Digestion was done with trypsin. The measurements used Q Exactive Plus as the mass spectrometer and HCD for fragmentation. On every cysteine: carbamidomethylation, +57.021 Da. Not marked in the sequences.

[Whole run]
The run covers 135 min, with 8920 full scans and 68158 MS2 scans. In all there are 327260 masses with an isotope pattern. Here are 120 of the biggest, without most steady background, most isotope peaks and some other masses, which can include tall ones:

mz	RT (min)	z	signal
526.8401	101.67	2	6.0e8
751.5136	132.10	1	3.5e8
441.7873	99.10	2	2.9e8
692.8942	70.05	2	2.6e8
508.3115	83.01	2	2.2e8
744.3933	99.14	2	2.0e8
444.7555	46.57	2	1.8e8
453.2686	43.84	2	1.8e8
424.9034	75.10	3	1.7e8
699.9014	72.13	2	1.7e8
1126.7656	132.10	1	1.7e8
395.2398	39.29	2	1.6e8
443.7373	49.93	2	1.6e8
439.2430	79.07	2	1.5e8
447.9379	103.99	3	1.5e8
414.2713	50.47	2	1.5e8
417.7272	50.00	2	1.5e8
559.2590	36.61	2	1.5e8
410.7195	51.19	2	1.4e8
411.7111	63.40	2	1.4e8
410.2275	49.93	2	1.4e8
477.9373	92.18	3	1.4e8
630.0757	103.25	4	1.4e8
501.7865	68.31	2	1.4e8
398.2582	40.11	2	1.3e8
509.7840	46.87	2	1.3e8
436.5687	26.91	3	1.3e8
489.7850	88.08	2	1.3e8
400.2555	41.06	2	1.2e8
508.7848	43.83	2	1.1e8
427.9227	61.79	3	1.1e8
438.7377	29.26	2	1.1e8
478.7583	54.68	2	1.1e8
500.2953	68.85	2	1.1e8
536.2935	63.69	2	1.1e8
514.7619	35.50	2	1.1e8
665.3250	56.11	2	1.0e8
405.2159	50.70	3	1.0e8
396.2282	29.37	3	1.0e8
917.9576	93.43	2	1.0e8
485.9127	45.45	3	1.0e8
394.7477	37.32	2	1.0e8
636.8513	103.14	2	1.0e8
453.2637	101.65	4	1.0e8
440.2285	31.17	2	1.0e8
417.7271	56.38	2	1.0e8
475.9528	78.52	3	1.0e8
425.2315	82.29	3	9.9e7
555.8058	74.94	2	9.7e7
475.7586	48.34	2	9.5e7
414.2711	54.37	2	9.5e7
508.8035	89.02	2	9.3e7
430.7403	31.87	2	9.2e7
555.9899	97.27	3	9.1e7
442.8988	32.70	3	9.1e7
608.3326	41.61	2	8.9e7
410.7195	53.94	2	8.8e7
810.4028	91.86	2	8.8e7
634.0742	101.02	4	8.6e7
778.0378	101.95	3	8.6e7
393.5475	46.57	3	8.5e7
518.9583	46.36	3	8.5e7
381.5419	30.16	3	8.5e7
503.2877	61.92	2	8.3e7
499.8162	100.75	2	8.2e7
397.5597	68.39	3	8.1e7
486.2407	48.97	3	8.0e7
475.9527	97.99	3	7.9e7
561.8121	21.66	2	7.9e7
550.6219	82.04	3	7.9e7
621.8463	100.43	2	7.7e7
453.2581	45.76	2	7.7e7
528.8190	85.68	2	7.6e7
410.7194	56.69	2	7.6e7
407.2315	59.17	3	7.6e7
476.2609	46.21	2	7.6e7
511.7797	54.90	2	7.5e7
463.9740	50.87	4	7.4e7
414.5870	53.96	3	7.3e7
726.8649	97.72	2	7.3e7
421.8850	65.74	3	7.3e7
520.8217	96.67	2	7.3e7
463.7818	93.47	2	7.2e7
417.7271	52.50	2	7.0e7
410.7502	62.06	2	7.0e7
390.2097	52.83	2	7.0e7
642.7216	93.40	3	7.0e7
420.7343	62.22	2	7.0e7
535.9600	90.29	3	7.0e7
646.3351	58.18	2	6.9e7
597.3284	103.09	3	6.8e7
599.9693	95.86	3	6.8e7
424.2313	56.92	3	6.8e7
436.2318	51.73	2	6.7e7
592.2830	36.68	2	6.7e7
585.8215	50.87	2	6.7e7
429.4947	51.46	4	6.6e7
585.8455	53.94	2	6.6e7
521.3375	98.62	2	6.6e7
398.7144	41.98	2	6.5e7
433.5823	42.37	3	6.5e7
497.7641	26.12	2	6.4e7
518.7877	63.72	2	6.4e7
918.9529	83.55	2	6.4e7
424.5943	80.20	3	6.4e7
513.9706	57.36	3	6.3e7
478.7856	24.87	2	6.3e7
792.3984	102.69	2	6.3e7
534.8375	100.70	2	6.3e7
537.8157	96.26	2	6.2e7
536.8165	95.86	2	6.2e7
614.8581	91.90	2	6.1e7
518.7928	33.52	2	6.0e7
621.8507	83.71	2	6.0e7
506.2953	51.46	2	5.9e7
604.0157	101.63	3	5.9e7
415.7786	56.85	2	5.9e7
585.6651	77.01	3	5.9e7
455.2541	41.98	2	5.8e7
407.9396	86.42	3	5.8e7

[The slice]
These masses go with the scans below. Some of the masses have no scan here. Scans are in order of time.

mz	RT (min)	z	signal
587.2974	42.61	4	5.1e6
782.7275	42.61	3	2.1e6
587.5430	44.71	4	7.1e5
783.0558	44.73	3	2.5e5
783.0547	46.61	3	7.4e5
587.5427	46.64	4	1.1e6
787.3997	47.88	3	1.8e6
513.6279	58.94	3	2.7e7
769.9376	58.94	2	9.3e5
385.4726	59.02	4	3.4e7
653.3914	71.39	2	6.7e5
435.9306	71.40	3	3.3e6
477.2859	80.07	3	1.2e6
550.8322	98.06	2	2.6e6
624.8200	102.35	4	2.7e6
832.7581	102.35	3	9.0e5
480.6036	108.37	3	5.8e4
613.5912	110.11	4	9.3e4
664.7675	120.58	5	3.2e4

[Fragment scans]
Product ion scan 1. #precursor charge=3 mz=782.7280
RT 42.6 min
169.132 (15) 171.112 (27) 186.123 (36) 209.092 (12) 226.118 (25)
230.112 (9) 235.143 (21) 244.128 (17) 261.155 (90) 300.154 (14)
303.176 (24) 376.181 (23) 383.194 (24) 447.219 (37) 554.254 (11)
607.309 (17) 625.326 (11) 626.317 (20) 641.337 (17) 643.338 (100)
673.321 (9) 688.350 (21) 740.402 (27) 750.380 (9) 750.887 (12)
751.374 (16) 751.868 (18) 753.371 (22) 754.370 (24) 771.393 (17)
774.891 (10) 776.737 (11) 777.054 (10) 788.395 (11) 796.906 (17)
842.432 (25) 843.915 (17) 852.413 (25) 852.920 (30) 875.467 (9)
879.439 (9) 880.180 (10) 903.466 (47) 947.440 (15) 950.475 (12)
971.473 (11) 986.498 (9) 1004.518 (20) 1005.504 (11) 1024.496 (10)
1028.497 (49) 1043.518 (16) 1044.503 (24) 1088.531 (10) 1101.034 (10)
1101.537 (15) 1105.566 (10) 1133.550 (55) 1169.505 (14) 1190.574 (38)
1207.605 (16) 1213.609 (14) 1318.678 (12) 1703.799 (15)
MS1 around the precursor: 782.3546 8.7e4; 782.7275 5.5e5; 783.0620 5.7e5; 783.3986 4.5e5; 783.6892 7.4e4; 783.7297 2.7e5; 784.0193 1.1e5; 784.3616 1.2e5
Assigned peaks:
261.155 y(2)
376.181 y(3)
447.219 y(4)
643.338 y(6)
771.393 y(7)
842.432 y(8)
971.473 y(9)
1028.497 y(10)
1213.609 y(12)
607.309 y(12) 2+
1088.531 y(20) 2+
171.112 b(2)
300.154 b(3)
641.337 b(6)
740.402 b(7)
903.466 b(8)
1004.518 b(9)
1133.550 b(10)
1190.574 b(11)
1318.678 b(12)
688.350 b(13) 2+
788.395 b(15) 2+
852.413 b(16) 2+
950.475 b(18) 2+
1043.518 b(20) 2+
244.128 y(2)-NH3
625.326 y(6)-H2O
626.317 y(6)-NH3
754.370 y(7)-NH3
986.498 b(9)-H2O
875.467 a(8)
1105.566 a(10)
777.054 precursor-NH3 3+
186.123 int. GK
226.118 int. QP
383.194 int. PVAD
852.920 b(16) 2+ isotope
Putative peptide: GIEANRVYTEGKGEAQPVADNK
Estimated confidence: very high, 99%
Could also be: none

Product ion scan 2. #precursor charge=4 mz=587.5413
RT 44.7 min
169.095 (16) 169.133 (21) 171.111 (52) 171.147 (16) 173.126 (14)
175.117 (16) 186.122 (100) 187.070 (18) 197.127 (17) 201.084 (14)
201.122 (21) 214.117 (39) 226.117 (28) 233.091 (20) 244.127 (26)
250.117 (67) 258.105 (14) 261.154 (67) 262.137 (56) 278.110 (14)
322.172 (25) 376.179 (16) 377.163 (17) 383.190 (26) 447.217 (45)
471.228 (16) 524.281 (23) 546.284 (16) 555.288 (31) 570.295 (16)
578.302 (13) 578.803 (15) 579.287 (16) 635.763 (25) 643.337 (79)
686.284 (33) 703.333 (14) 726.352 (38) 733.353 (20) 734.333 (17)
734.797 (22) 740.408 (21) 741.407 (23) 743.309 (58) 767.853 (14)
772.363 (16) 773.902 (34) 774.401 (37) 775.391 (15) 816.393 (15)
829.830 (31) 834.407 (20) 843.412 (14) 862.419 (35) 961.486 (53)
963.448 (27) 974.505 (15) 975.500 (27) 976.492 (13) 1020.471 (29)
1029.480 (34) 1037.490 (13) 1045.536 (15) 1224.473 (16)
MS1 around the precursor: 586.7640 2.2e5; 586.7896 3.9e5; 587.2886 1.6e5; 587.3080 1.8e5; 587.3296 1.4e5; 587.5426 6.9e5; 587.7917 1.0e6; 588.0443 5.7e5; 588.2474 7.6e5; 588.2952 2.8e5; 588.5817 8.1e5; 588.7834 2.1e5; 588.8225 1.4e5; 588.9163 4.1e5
Compared with scan 1, this peptide measures about 0.97 Da heavier. Recurring here: that scan's b(2), b(7), y(2), y(3), y(4) and y(6). Shifted by that mass: scan 1's y(8) to 843.412, y(10) to 1029.480.
Assigned peaks:
261.154 y(2)
376.179 y(3)
447.217 y(4)
546.284 y(5)
643.337 y(6)
322.172 y(6) 2+
843.412 y(8)
1029.480 y(10)
579.287 y(11) 2+
726.352 y(20) 3+
171.111 b(2)
740.408 b(7)
244.127 y(2)-NH3
258.105 int. GEA
383.190 int. PVAD
471.228 int. EANR
Putative peptide: GIEANRVYTEGKGEAQ(deam)PVADNK
Estimated confidence: high, 90%
Could also be: none

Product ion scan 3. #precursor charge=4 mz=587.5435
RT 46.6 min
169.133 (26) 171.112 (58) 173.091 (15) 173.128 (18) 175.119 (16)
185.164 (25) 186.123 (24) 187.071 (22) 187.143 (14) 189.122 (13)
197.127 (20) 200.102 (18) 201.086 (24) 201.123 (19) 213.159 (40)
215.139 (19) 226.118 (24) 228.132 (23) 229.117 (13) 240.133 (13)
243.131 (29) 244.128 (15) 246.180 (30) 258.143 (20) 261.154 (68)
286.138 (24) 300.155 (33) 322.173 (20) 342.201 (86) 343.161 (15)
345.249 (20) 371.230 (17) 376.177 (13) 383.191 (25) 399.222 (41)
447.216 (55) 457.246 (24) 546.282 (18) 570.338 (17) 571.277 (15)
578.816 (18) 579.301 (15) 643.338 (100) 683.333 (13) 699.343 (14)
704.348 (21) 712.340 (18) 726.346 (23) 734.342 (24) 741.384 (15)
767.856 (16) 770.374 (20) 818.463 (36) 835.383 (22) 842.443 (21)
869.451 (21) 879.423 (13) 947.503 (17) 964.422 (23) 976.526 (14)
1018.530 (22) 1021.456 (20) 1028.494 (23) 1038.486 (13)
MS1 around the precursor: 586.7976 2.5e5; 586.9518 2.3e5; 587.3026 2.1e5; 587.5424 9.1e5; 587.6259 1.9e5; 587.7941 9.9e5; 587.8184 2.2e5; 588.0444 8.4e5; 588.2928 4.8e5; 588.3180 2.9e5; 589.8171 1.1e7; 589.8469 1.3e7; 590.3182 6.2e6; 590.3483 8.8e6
The same precursor as scan 2, but 2 min later. A modification may sit on another residue here, which would move the fragments between the two sites. The peaks in common include that scan's b(2), y(2), y(3), y(4), y(5), y(6), y(6) 2+ and y(20) 3+.
Assigned peaks:
261.154 y(2)
376.177 y(3)
447.216 y(4)
546.282 y(5)
643.338 y(6)
322.173 y(6) 2+
842.443 y(8)
1028.494 y(10)
683.333 y(19) 3+
726.346 y(20) 3+
171.112 b(2)
300.155 b(3)
741.384 b(7)
734.342 b(21) 3+
244.128 y(2)-NH3
286.138 int. VAD
383.191 int. PVAD
Putative peptide: GIEAN(deam)RVYTEGKGEAQPVADNK
Estimated confidence: high, 90%
Could also be: none

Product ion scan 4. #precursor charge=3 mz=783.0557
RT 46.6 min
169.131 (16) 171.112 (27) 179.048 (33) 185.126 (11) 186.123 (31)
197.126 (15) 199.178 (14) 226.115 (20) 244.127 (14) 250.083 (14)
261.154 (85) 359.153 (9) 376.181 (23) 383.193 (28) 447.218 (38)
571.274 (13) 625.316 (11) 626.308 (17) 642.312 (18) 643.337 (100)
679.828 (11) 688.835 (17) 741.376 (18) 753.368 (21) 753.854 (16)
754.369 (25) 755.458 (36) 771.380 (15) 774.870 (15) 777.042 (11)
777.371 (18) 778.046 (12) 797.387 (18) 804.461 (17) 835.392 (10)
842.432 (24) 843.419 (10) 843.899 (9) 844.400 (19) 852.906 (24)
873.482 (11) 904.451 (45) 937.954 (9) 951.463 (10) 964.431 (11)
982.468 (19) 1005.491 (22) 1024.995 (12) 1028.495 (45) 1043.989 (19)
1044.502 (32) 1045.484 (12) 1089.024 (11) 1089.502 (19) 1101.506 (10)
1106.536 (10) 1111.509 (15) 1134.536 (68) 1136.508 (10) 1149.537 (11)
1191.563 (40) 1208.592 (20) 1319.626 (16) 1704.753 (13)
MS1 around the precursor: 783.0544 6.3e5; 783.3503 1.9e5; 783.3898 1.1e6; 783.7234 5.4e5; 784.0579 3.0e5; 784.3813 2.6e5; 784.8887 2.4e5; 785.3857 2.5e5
Same neutral mass as scan 3, at another charge and at about the same time. The peaks in common include scan 3's b(2), b(7), y(2), y(3), y(4), y(6), y(8) and y(10).
Assigned peaks:
261.154 y(2)
376.181 y(3)
447.218 y(4)
643.337 y(6)
842.432 y(8)
1028.495 y(10)
1089.024 y(20) 2+
171.112 b(2)
642.312 b(6)
741.376 b(7)
904.451 b(8)
1005.491 b(9)
1134.536 b(10)
1191.563 b(11)
688.835 b(13) 2+
753.368 b(14) 2+
852.906 b(16) 2+
1043.989 b(20) 2+
244.127 y(2)-NH3
359.153 y(3)-NH3
625.316 y(6)-H2O
626.308 y(6)-NH3
754.369 y(7)-NH3
679.828 b(13)-H2O 2+
843.899 b(16)-H2O 2+
844.400 b(16)-NH3 2+
1106.536 a(10)
777.042 precursor-H2O 3+
777.371 precursor-NH3 3+
169.131 int. PV-CO
186.123 int. GK
197.126 int. PV
226.115 int. QP
383.193 int. PVAD
Putative peptide: GIEAN(deam)RVYTEGKGEAQPVADNK
Estimated confidence: high, 95%
Could also be: none

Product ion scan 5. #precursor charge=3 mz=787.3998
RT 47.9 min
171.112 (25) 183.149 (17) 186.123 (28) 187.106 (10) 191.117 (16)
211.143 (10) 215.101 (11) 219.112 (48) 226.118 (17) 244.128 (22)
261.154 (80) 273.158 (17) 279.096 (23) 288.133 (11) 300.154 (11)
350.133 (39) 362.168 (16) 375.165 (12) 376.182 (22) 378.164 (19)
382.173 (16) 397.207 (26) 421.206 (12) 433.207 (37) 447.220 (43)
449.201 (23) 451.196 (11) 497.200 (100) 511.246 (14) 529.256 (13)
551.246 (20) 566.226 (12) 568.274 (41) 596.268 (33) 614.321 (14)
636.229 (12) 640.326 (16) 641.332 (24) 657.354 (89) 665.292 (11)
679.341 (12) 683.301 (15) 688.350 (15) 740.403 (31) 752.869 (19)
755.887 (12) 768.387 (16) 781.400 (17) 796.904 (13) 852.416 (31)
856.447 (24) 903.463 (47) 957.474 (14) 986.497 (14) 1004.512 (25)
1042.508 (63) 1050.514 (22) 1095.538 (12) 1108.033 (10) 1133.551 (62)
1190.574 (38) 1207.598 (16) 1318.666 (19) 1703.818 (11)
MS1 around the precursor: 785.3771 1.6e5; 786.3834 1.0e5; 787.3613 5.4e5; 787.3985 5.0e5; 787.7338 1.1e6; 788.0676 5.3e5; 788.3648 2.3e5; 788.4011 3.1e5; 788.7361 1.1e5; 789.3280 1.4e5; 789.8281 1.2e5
Assigned peaks: none
Putative peptide: unidentified

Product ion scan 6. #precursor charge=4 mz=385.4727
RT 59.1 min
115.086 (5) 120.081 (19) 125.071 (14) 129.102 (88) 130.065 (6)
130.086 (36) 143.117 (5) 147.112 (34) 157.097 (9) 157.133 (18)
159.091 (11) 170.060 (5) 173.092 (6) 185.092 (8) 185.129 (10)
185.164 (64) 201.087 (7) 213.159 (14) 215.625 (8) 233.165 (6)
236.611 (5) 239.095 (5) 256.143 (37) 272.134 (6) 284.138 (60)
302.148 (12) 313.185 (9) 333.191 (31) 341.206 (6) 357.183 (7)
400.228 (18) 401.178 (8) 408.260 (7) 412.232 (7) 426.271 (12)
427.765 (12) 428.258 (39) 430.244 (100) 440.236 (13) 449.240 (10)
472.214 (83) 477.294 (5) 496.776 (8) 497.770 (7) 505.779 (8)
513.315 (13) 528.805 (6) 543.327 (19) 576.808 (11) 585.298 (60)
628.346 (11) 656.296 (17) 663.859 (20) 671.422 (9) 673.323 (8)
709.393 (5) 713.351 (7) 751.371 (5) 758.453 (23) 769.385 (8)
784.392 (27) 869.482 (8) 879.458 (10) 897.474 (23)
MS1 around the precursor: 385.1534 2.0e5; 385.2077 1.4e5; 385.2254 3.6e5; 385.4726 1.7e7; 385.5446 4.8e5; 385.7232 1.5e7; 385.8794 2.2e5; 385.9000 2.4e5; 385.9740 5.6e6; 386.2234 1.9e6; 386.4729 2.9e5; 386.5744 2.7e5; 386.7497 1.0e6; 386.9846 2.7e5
Assigned peaks:
147.112 y(1)
333.191 y(2)
430.244 y(3)
215.625 y(3) 2+
543.327 y(4)
671.422 y(5)
758.453 y(6)
428.258 y(7) 2+
628.346 y(10) 2+
663.859 y(11) 2+
213.159 b(2)
129.102 y(1)-H2O
130.086 y(1)-NH3
412.232 y(3)-H2O
185.164 a(2)
313.185 int. PSK
401.178 int. ERD
426.271 int. PSKL
472.214 int. AERD
159.091 W immonium
Putative peptide: VLAERDPSKLPWK
Estimated confidence: very high, 99%
Could also be: none

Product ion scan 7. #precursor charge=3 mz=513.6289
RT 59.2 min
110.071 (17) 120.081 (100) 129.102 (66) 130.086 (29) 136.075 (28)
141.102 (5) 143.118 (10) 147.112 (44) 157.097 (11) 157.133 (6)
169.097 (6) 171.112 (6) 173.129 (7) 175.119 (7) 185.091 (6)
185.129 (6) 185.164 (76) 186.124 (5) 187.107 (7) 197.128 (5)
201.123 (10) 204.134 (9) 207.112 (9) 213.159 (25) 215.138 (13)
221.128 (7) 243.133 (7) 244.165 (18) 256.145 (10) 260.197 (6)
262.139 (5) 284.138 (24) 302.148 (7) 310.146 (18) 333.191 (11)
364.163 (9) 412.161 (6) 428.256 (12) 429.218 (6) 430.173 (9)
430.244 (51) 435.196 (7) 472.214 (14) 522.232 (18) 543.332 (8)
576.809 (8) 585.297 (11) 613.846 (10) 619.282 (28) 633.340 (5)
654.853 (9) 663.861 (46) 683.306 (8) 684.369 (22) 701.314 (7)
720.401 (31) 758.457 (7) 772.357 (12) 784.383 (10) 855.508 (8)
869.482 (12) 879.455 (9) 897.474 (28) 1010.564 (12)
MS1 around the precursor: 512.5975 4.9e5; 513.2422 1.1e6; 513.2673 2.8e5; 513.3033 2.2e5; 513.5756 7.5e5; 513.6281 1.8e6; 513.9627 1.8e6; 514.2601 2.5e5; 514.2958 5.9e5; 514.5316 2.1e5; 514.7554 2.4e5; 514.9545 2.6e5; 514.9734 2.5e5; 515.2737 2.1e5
Same neutral mass as scan 6, at another charge and at about the same time. The peaks in common include scan 6's b(2), y(1), y(2), y(3), y(4), y(6), y(7) 2+ and y(11) 2+.
Assigned peaks:
147.112 y(1)
333.191 y(2)
430.244 y(3)
543.332 y(4)
758.457 y(6)
855.508 y(7)
428.256 y(7) 2+
663.861 y(11) 2+
720.401 y(12) 2+
213.159 b(2)
684.369 b(6)
129.102 y(1)-H2O
130.086 y(1)-NH3
207.112 y(3)-NH3 2+
654.853 y(11)-H2O 2+
185.164 a(2)
472.214 int. AERD
Putative peptide: VLAERDPSKLPWK
Estimated confidence: very high, 99%
Could also be: none

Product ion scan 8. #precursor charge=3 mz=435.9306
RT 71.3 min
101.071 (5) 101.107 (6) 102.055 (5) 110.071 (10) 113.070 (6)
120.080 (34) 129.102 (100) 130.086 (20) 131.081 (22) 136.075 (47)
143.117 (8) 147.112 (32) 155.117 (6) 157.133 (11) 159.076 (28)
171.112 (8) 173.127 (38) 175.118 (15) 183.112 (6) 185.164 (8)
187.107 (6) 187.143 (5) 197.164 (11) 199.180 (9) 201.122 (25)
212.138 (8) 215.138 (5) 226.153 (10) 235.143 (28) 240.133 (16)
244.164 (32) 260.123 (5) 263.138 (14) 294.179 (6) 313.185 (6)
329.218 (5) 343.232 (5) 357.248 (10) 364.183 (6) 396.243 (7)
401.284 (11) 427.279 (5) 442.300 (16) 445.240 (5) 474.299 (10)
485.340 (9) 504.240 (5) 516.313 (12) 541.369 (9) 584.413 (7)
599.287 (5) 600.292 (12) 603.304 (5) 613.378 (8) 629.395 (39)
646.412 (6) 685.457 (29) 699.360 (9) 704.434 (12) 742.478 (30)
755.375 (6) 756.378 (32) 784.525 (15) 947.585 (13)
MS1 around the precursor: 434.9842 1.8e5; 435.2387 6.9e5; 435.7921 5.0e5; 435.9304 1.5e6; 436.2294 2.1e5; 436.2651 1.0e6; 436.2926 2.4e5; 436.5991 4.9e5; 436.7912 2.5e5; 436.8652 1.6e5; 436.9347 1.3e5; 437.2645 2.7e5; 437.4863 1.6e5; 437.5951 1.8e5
Assigned peaks:
147.112 y(1)
244.164 y(2)
357.248 y(3)
485.340 y(4)
584.413 y(5)
685.457 y(6)
343.232 y(6) 2+
784.525 y(7)
947.585 y(8)
474.299 y(8) 2+
159.076 b(2)
260.123 b(3)
129.102 y(1)-H2O
130.086 y(1)-NH3
226.153 y(2)-H2O
504.240 b(5)-H2O
131.081 a(2)
329.218 int. TVK
364.183 int. TVY
442.300 int. TVKL
101.107 K immonium
136.075 Y immonium
Putative peptide: TGTVYVTVKLPK
Estimated confidence: very high, 99%
Could also be: none

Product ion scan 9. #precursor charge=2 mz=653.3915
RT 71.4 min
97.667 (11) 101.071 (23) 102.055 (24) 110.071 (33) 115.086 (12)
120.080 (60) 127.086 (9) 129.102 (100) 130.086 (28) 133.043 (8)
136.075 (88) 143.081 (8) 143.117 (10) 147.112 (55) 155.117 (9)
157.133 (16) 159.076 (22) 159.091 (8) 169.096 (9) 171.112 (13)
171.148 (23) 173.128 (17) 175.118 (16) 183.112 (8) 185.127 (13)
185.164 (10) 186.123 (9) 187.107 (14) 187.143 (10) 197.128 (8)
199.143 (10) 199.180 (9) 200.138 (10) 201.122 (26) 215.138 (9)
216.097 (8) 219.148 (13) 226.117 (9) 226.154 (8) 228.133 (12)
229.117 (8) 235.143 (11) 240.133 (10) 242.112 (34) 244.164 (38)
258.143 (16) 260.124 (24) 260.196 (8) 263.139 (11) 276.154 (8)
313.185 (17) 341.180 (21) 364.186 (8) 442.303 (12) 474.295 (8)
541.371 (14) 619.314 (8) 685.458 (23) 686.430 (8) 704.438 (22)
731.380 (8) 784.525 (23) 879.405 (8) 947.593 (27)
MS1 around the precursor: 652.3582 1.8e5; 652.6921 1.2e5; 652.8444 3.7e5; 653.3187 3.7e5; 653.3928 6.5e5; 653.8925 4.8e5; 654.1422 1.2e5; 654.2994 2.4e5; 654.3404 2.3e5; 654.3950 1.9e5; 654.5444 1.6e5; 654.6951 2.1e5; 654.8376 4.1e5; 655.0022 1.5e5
The same neutral mass as scan 8, at another charge and at about the same time. The peaks in common include that scan's b(2), b(3), y(1), y(2), y(6), y(7), y(8) and y(8) 2+.
Assigned peaks:
147.112 y(1)
244.164 y(2)
685.458 y(6)
784.525 y(7)
947.593 y(8)
474.295 y(8) 2+
159.076 b(2)
260.124 b(3)
129.102 y(1)-H2O
130.086 y(1)-NH3
226.154 y(2)-H2O
242.112 b(3)-H2O
341.180 b(4)-H2O
240.133 int. GTV-H2O
258.143 int. GTV
364.186 int. TVY
442.303 int. TVKL
136.075 Y immonium
Putative peptide: TGTVYVTVKLPK
Estimated confidence: very high, 99%
Could also be: none

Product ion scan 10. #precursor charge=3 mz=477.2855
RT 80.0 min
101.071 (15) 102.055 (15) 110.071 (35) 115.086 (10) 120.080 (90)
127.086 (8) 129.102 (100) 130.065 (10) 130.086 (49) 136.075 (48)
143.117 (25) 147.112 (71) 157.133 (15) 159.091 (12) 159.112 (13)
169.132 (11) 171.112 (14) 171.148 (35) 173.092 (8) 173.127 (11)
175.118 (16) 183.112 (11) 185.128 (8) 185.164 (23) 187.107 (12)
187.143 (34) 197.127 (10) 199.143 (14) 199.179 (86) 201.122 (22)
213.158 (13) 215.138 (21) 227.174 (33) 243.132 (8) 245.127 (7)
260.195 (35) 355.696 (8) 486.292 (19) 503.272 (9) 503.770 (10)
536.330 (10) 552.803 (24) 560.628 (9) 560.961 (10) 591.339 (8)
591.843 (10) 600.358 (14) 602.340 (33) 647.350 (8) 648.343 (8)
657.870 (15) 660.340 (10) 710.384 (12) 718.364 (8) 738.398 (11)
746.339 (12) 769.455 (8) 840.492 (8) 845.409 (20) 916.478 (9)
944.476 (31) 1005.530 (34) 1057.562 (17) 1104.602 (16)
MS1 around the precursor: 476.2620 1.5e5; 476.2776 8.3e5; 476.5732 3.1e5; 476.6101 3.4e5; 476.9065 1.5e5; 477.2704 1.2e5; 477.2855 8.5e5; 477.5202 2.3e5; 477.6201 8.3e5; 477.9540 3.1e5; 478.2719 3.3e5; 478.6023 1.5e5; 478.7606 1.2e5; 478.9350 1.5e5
Assigned peaks:
147.112 y(1)
260.195 y(2)
486.292 y(4)
1005.530 y(8)
503.272 y(8) 2+
1104.602 y(9)
552.803 y(9) 2+
602.340 y(10) 2+
227.174 b(2)
129.102 y(1)-H2O
130.086 y(1)-NH3
916.478 y(7)-H2O
199.179 a(2)
102.055 E immonium
136.075 Y immonium
503.770 y(8) 2+ isotope
Putative peptide: LLVVAERYPELK
Estimated confidence: very high, 99%
Could also be: none

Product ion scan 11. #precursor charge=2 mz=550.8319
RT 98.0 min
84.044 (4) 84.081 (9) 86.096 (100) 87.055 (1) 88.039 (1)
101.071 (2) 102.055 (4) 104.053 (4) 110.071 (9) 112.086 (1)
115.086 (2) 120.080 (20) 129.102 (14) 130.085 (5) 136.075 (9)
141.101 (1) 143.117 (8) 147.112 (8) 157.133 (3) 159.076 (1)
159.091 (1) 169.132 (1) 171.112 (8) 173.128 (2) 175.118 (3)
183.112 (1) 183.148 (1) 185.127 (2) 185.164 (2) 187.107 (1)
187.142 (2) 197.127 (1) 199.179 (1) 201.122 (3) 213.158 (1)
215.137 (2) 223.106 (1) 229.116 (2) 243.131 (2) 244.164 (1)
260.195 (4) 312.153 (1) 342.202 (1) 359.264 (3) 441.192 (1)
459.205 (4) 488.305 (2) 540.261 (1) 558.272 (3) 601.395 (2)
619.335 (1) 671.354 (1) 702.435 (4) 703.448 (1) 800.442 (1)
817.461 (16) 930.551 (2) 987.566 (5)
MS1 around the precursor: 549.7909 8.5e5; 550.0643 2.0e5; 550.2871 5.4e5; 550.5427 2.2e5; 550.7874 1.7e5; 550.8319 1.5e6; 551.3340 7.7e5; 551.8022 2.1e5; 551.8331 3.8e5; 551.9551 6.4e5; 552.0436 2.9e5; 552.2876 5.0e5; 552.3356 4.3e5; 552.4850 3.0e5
Assigned peaks:
147.112 y(1)
260.195 y(2)
359.264 y(3)
488.305 y(4)
702.435 y(6)
817.461 y(7)
930.551 y(8)
987.566 y(9)
171.112 b(2)
129.102 y(1)-H2O
130.085 y(1)-NH3
800.442 y(7)-NH3
143.117 a(2)
185.164 int. VL-CO
187.142 int. TL-CO
197.127 int. TL-H2O
201.122 int. ID-CO
213.158 int. VL
215.137 int. TL
229.116 int. ID
243.131 int. LE
342.202 int. LEV
459.205 int. DTLE
84.044 E-H2O immonium
84.081 K-NH3 immonium
86.096 L/I immonium
88.039 D immonium
102.055 E immonium
Putative peptide: LGIDTLEVLK
Estimated confidence: very high, 99%
Could also be: none

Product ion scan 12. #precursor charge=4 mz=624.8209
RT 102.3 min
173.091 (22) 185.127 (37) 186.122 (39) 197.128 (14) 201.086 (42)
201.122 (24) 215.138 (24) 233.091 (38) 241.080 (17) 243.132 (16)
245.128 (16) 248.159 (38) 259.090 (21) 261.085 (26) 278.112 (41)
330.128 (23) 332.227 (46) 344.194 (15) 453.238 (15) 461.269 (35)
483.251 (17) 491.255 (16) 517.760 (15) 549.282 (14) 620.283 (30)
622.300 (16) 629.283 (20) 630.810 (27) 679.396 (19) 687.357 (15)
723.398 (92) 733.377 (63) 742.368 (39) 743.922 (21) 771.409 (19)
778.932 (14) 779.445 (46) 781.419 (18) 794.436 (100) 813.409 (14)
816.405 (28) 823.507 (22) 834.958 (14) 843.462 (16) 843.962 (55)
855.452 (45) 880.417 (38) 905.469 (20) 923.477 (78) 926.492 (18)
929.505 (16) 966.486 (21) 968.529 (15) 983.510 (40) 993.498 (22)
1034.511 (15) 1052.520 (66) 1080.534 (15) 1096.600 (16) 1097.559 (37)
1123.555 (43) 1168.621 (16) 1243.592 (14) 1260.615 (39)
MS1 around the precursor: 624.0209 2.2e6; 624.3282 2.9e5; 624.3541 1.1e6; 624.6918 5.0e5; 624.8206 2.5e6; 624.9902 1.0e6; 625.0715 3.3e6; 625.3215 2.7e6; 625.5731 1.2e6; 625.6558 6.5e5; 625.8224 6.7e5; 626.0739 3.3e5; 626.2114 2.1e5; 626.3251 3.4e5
Assigned peaks:
332.227 y(3)
461.269 y(4)
723.398 y(6)
794.436 y(7)
923.477 y(8)
1052.520 y(9)
1123.555 y(10)
278.112 b(2)
1260.615 b(10)
630.810 b(10) 2+
687.357 b(11) 2+
905.469 y(8)-H2O
453.238 y(8)-H2O 2+
1034.511 y(9)-H2O
517.760 y(9)-H2O 2+
261.085 b(2)-NH3
771.409 b(6)-NH3
1243.592 b(10)-NH3
622.300 b(10)-NH3 2+
330.128 int. AEE
Putative peptide: YNQLLRIEDDLAEEAVYEGKK
Estimated confidence: high, 90%
Could also be: none

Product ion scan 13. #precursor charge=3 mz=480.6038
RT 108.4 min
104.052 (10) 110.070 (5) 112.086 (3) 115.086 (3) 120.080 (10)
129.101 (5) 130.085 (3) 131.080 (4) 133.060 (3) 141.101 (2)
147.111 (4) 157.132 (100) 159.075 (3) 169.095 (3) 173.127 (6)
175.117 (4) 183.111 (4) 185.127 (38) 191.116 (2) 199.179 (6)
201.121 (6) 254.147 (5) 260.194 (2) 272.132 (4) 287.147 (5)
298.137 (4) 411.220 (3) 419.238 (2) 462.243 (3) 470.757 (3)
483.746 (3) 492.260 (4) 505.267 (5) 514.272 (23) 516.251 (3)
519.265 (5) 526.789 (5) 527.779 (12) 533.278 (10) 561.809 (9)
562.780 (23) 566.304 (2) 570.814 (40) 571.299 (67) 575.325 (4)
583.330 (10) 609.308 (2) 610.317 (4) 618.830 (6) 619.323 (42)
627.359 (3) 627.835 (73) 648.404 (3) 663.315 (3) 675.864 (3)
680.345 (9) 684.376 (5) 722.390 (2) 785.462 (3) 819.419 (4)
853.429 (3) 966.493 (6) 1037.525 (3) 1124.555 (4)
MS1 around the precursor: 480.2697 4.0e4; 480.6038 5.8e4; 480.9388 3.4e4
Assigned peaks:
133.060 y(1)
533.278 y(4)
680.345 y(5)
492.260 y(7) 2+
527.779 y(8) 2+
571.299 y(9) 2+
627.835 y(10) 2+
684.376 y(11) 2+
185.127 b(2)
272.132 y(2)-NH3
516.251 y(4)-NH3
663.315 y(5)-NH3
819.419 y(6)-NH3
966.493 y(7)-NH3
483.746 y(7)-NH3 2+
1037.525 y(8)-NH3
519.265 y(8)-NH3 2+
1124.555 y(9)-NH3
562.780 y(9)-NH3 2+
618.830 y(10)-H2O 2+
619.323 y(10)-NH3 2+
675.864 y(11)-NH3 2+
157.132 a(2)
131.080 int. SA-CO
159.075 int. SA
173.127 int. LS-CO
183.111 int. LS-H2O
201.121 int. LS
462.243 int. SAFR
112.086 R-NH3 immonium
120.080 F immonium
Putative peptide: ALLSAFRFPFRN at M+1
Estimated confidence: very high, 99%
Could also be: none

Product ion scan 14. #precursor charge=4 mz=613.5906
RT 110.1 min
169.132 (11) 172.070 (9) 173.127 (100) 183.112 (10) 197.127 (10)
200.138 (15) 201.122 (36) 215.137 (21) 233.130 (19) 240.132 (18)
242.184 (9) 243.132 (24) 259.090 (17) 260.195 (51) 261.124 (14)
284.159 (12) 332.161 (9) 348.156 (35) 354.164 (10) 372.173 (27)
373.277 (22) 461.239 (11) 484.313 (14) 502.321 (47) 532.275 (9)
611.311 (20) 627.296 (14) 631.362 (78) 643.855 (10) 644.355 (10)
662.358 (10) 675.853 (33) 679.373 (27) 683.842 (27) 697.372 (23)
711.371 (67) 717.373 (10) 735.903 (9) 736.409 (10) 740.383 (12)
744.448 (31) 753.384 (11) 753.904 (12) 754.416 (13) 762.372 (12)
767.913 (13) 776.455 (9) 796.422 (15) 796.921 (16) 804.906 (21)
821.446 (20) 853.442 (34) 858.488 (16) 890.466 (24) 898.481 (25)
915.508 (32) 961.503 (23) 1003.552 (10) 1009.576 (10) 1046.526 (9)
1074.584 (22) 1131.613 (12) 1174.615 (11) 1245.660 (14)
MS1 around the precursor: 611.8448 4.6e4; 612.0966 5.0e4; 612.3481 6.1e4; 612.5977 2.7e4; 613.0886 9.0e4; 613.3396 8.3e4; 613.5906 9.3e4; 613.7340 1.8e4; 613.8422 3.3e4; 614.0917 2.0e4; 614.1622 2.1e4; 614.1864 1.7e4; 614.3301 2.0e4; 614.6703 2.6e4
Assigned peaks:
260.195 y(2)
373.277 y(3)
502.321 y(4)
631.362 y(5)
744.448 y(6)
858.488 y(7)
915.508 y(8)
201.122 b(2)
348.156 b(3)
461.239 b(4)
532.275 b(5)
675.853 b(11) 2+
711.371 b(12) 2+
767.913 b(13) 2+
796.422 b(14) 2+
853.442 b(15) 2+
242.184 y(2)-H2O
484.313 y(4)-H2O
898.481 y(8)-NH3
183.112 b(2)-H2O
284.159 b(3)-CH4SO
173.127 a(2)
172.070 int. GN
200.138 int. AK
215.137 int. IE-CO
233.130 int. LM(ox)-CO
243.132 int. IE
259.090 int. EE
261.124 int. LM(ox)
332.161 int. M(ox)IA
354.164 int. LEE-H2O
372.173 int. LEE
796.921 b(14) 2+ isotope
Putative peptide: SLM(ox)IAKIERYEAIGNLEEILK at M+2
Estimated confidence: very high, 99%
Could also be: none

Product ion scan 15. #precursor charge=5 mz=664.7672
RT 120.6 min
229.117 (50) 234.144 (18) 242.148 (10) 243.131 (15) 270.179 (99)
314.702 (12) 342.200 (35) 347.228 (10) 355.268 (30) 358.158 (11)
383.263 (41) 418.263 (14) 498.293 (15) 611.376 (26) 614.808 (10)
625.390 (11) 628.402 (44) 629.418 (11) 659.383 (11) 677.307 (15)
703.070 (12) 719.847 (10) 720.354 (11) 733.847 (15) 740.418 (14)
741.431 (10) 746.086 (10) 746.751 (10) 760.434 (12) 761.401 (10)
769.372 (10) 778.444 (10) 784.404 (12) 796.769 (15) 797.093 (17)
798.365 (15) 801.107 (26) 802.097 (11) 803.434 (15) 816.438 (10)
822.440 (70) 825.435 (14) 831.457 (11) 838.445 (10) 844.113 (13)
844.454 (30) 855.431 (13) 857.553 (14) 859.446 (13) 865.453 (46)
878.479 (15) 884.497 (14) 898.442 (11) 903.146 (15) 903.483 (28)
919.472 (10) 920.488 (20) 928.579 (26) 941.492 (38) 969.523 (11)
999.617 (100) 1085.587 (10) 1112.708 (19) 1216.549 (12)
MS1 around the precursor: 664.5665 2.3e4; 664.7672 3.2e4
Assigned peaks:
234.144 y(2)
347.228 y(3)
418.263 y(4)
628.402 y(6)
314.702 y(6) 2+
857.553 y(8)
928.579 y(9)
999.617 y(10)
1112.708 y(11)
625.390 y(12) 2+
703.070 y(20) 3+
746.086 y(21) 3+
803.434 y(23) 3+
822.440 y(24) 3+
865.453 y(25) 3+
903.146 y(26) 3+
941.492 y(27) 3+
270.179 b(3)
383.263 b(4)
611.376 b(6)
355.268 a(4)
229.117 int. ID
243.131 int. LE
342.200 int. LID
358.158 int. DLE
903.483 y(26) 3+ isotope
Putative peptide: IGVLIDLEGGDEALARDLAM(ox)HIAATKPIALSK at M+2
Estimated confidence: very high, 99%
Could also be: none

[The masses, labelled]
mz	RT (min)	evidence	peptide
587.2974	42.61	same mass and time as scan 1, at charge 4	GIEANRVYTEGKGEAQPVADNK
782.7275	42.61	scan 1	GIEANRVYTEGKGEAQPVADNK
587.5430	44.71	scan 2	GIEANRVYTEGKGEAQ(deam)PVADNK
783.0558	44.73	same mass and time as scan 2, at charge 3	GIEANRVYTEGKGEAQ(deam)PVADNK
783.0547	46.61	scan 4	GIEAN(deam)RVYTEGKGEAQPVADNK
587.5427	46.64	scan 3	GIEAN(deam)RVYTEGKGEAQPVADNK
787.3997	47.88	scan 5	unlabelled
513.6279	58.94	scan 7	VLAERDPSKLPWK
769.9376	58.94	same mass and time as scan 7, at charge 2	VLAERDPSKLPWK
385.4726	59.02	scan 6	VLAERDPSKLPWK
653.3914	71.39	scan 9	TGTVYVTVKLPK
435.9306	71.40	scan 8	TGTVYVTVKLPK
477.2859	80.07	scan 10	LLVVAERYPELK
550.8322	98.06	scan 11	LGIDTLEVLK
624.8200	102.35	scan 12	YNQLLRIEDDLAEEAVYEGKK
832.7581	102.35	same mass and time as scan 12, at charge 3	YNQLLRIEDDLAEEAVYEGKK
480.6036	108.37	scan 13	ALLSAFRFPFRN at M+1
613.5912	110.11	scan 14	SLM(ox)IAKIERYEAIGNLEEILK at M+2
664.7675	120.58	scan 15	IGVLIDLEGGDEALARDLAM(ox)HIAATKPIALSK at M+2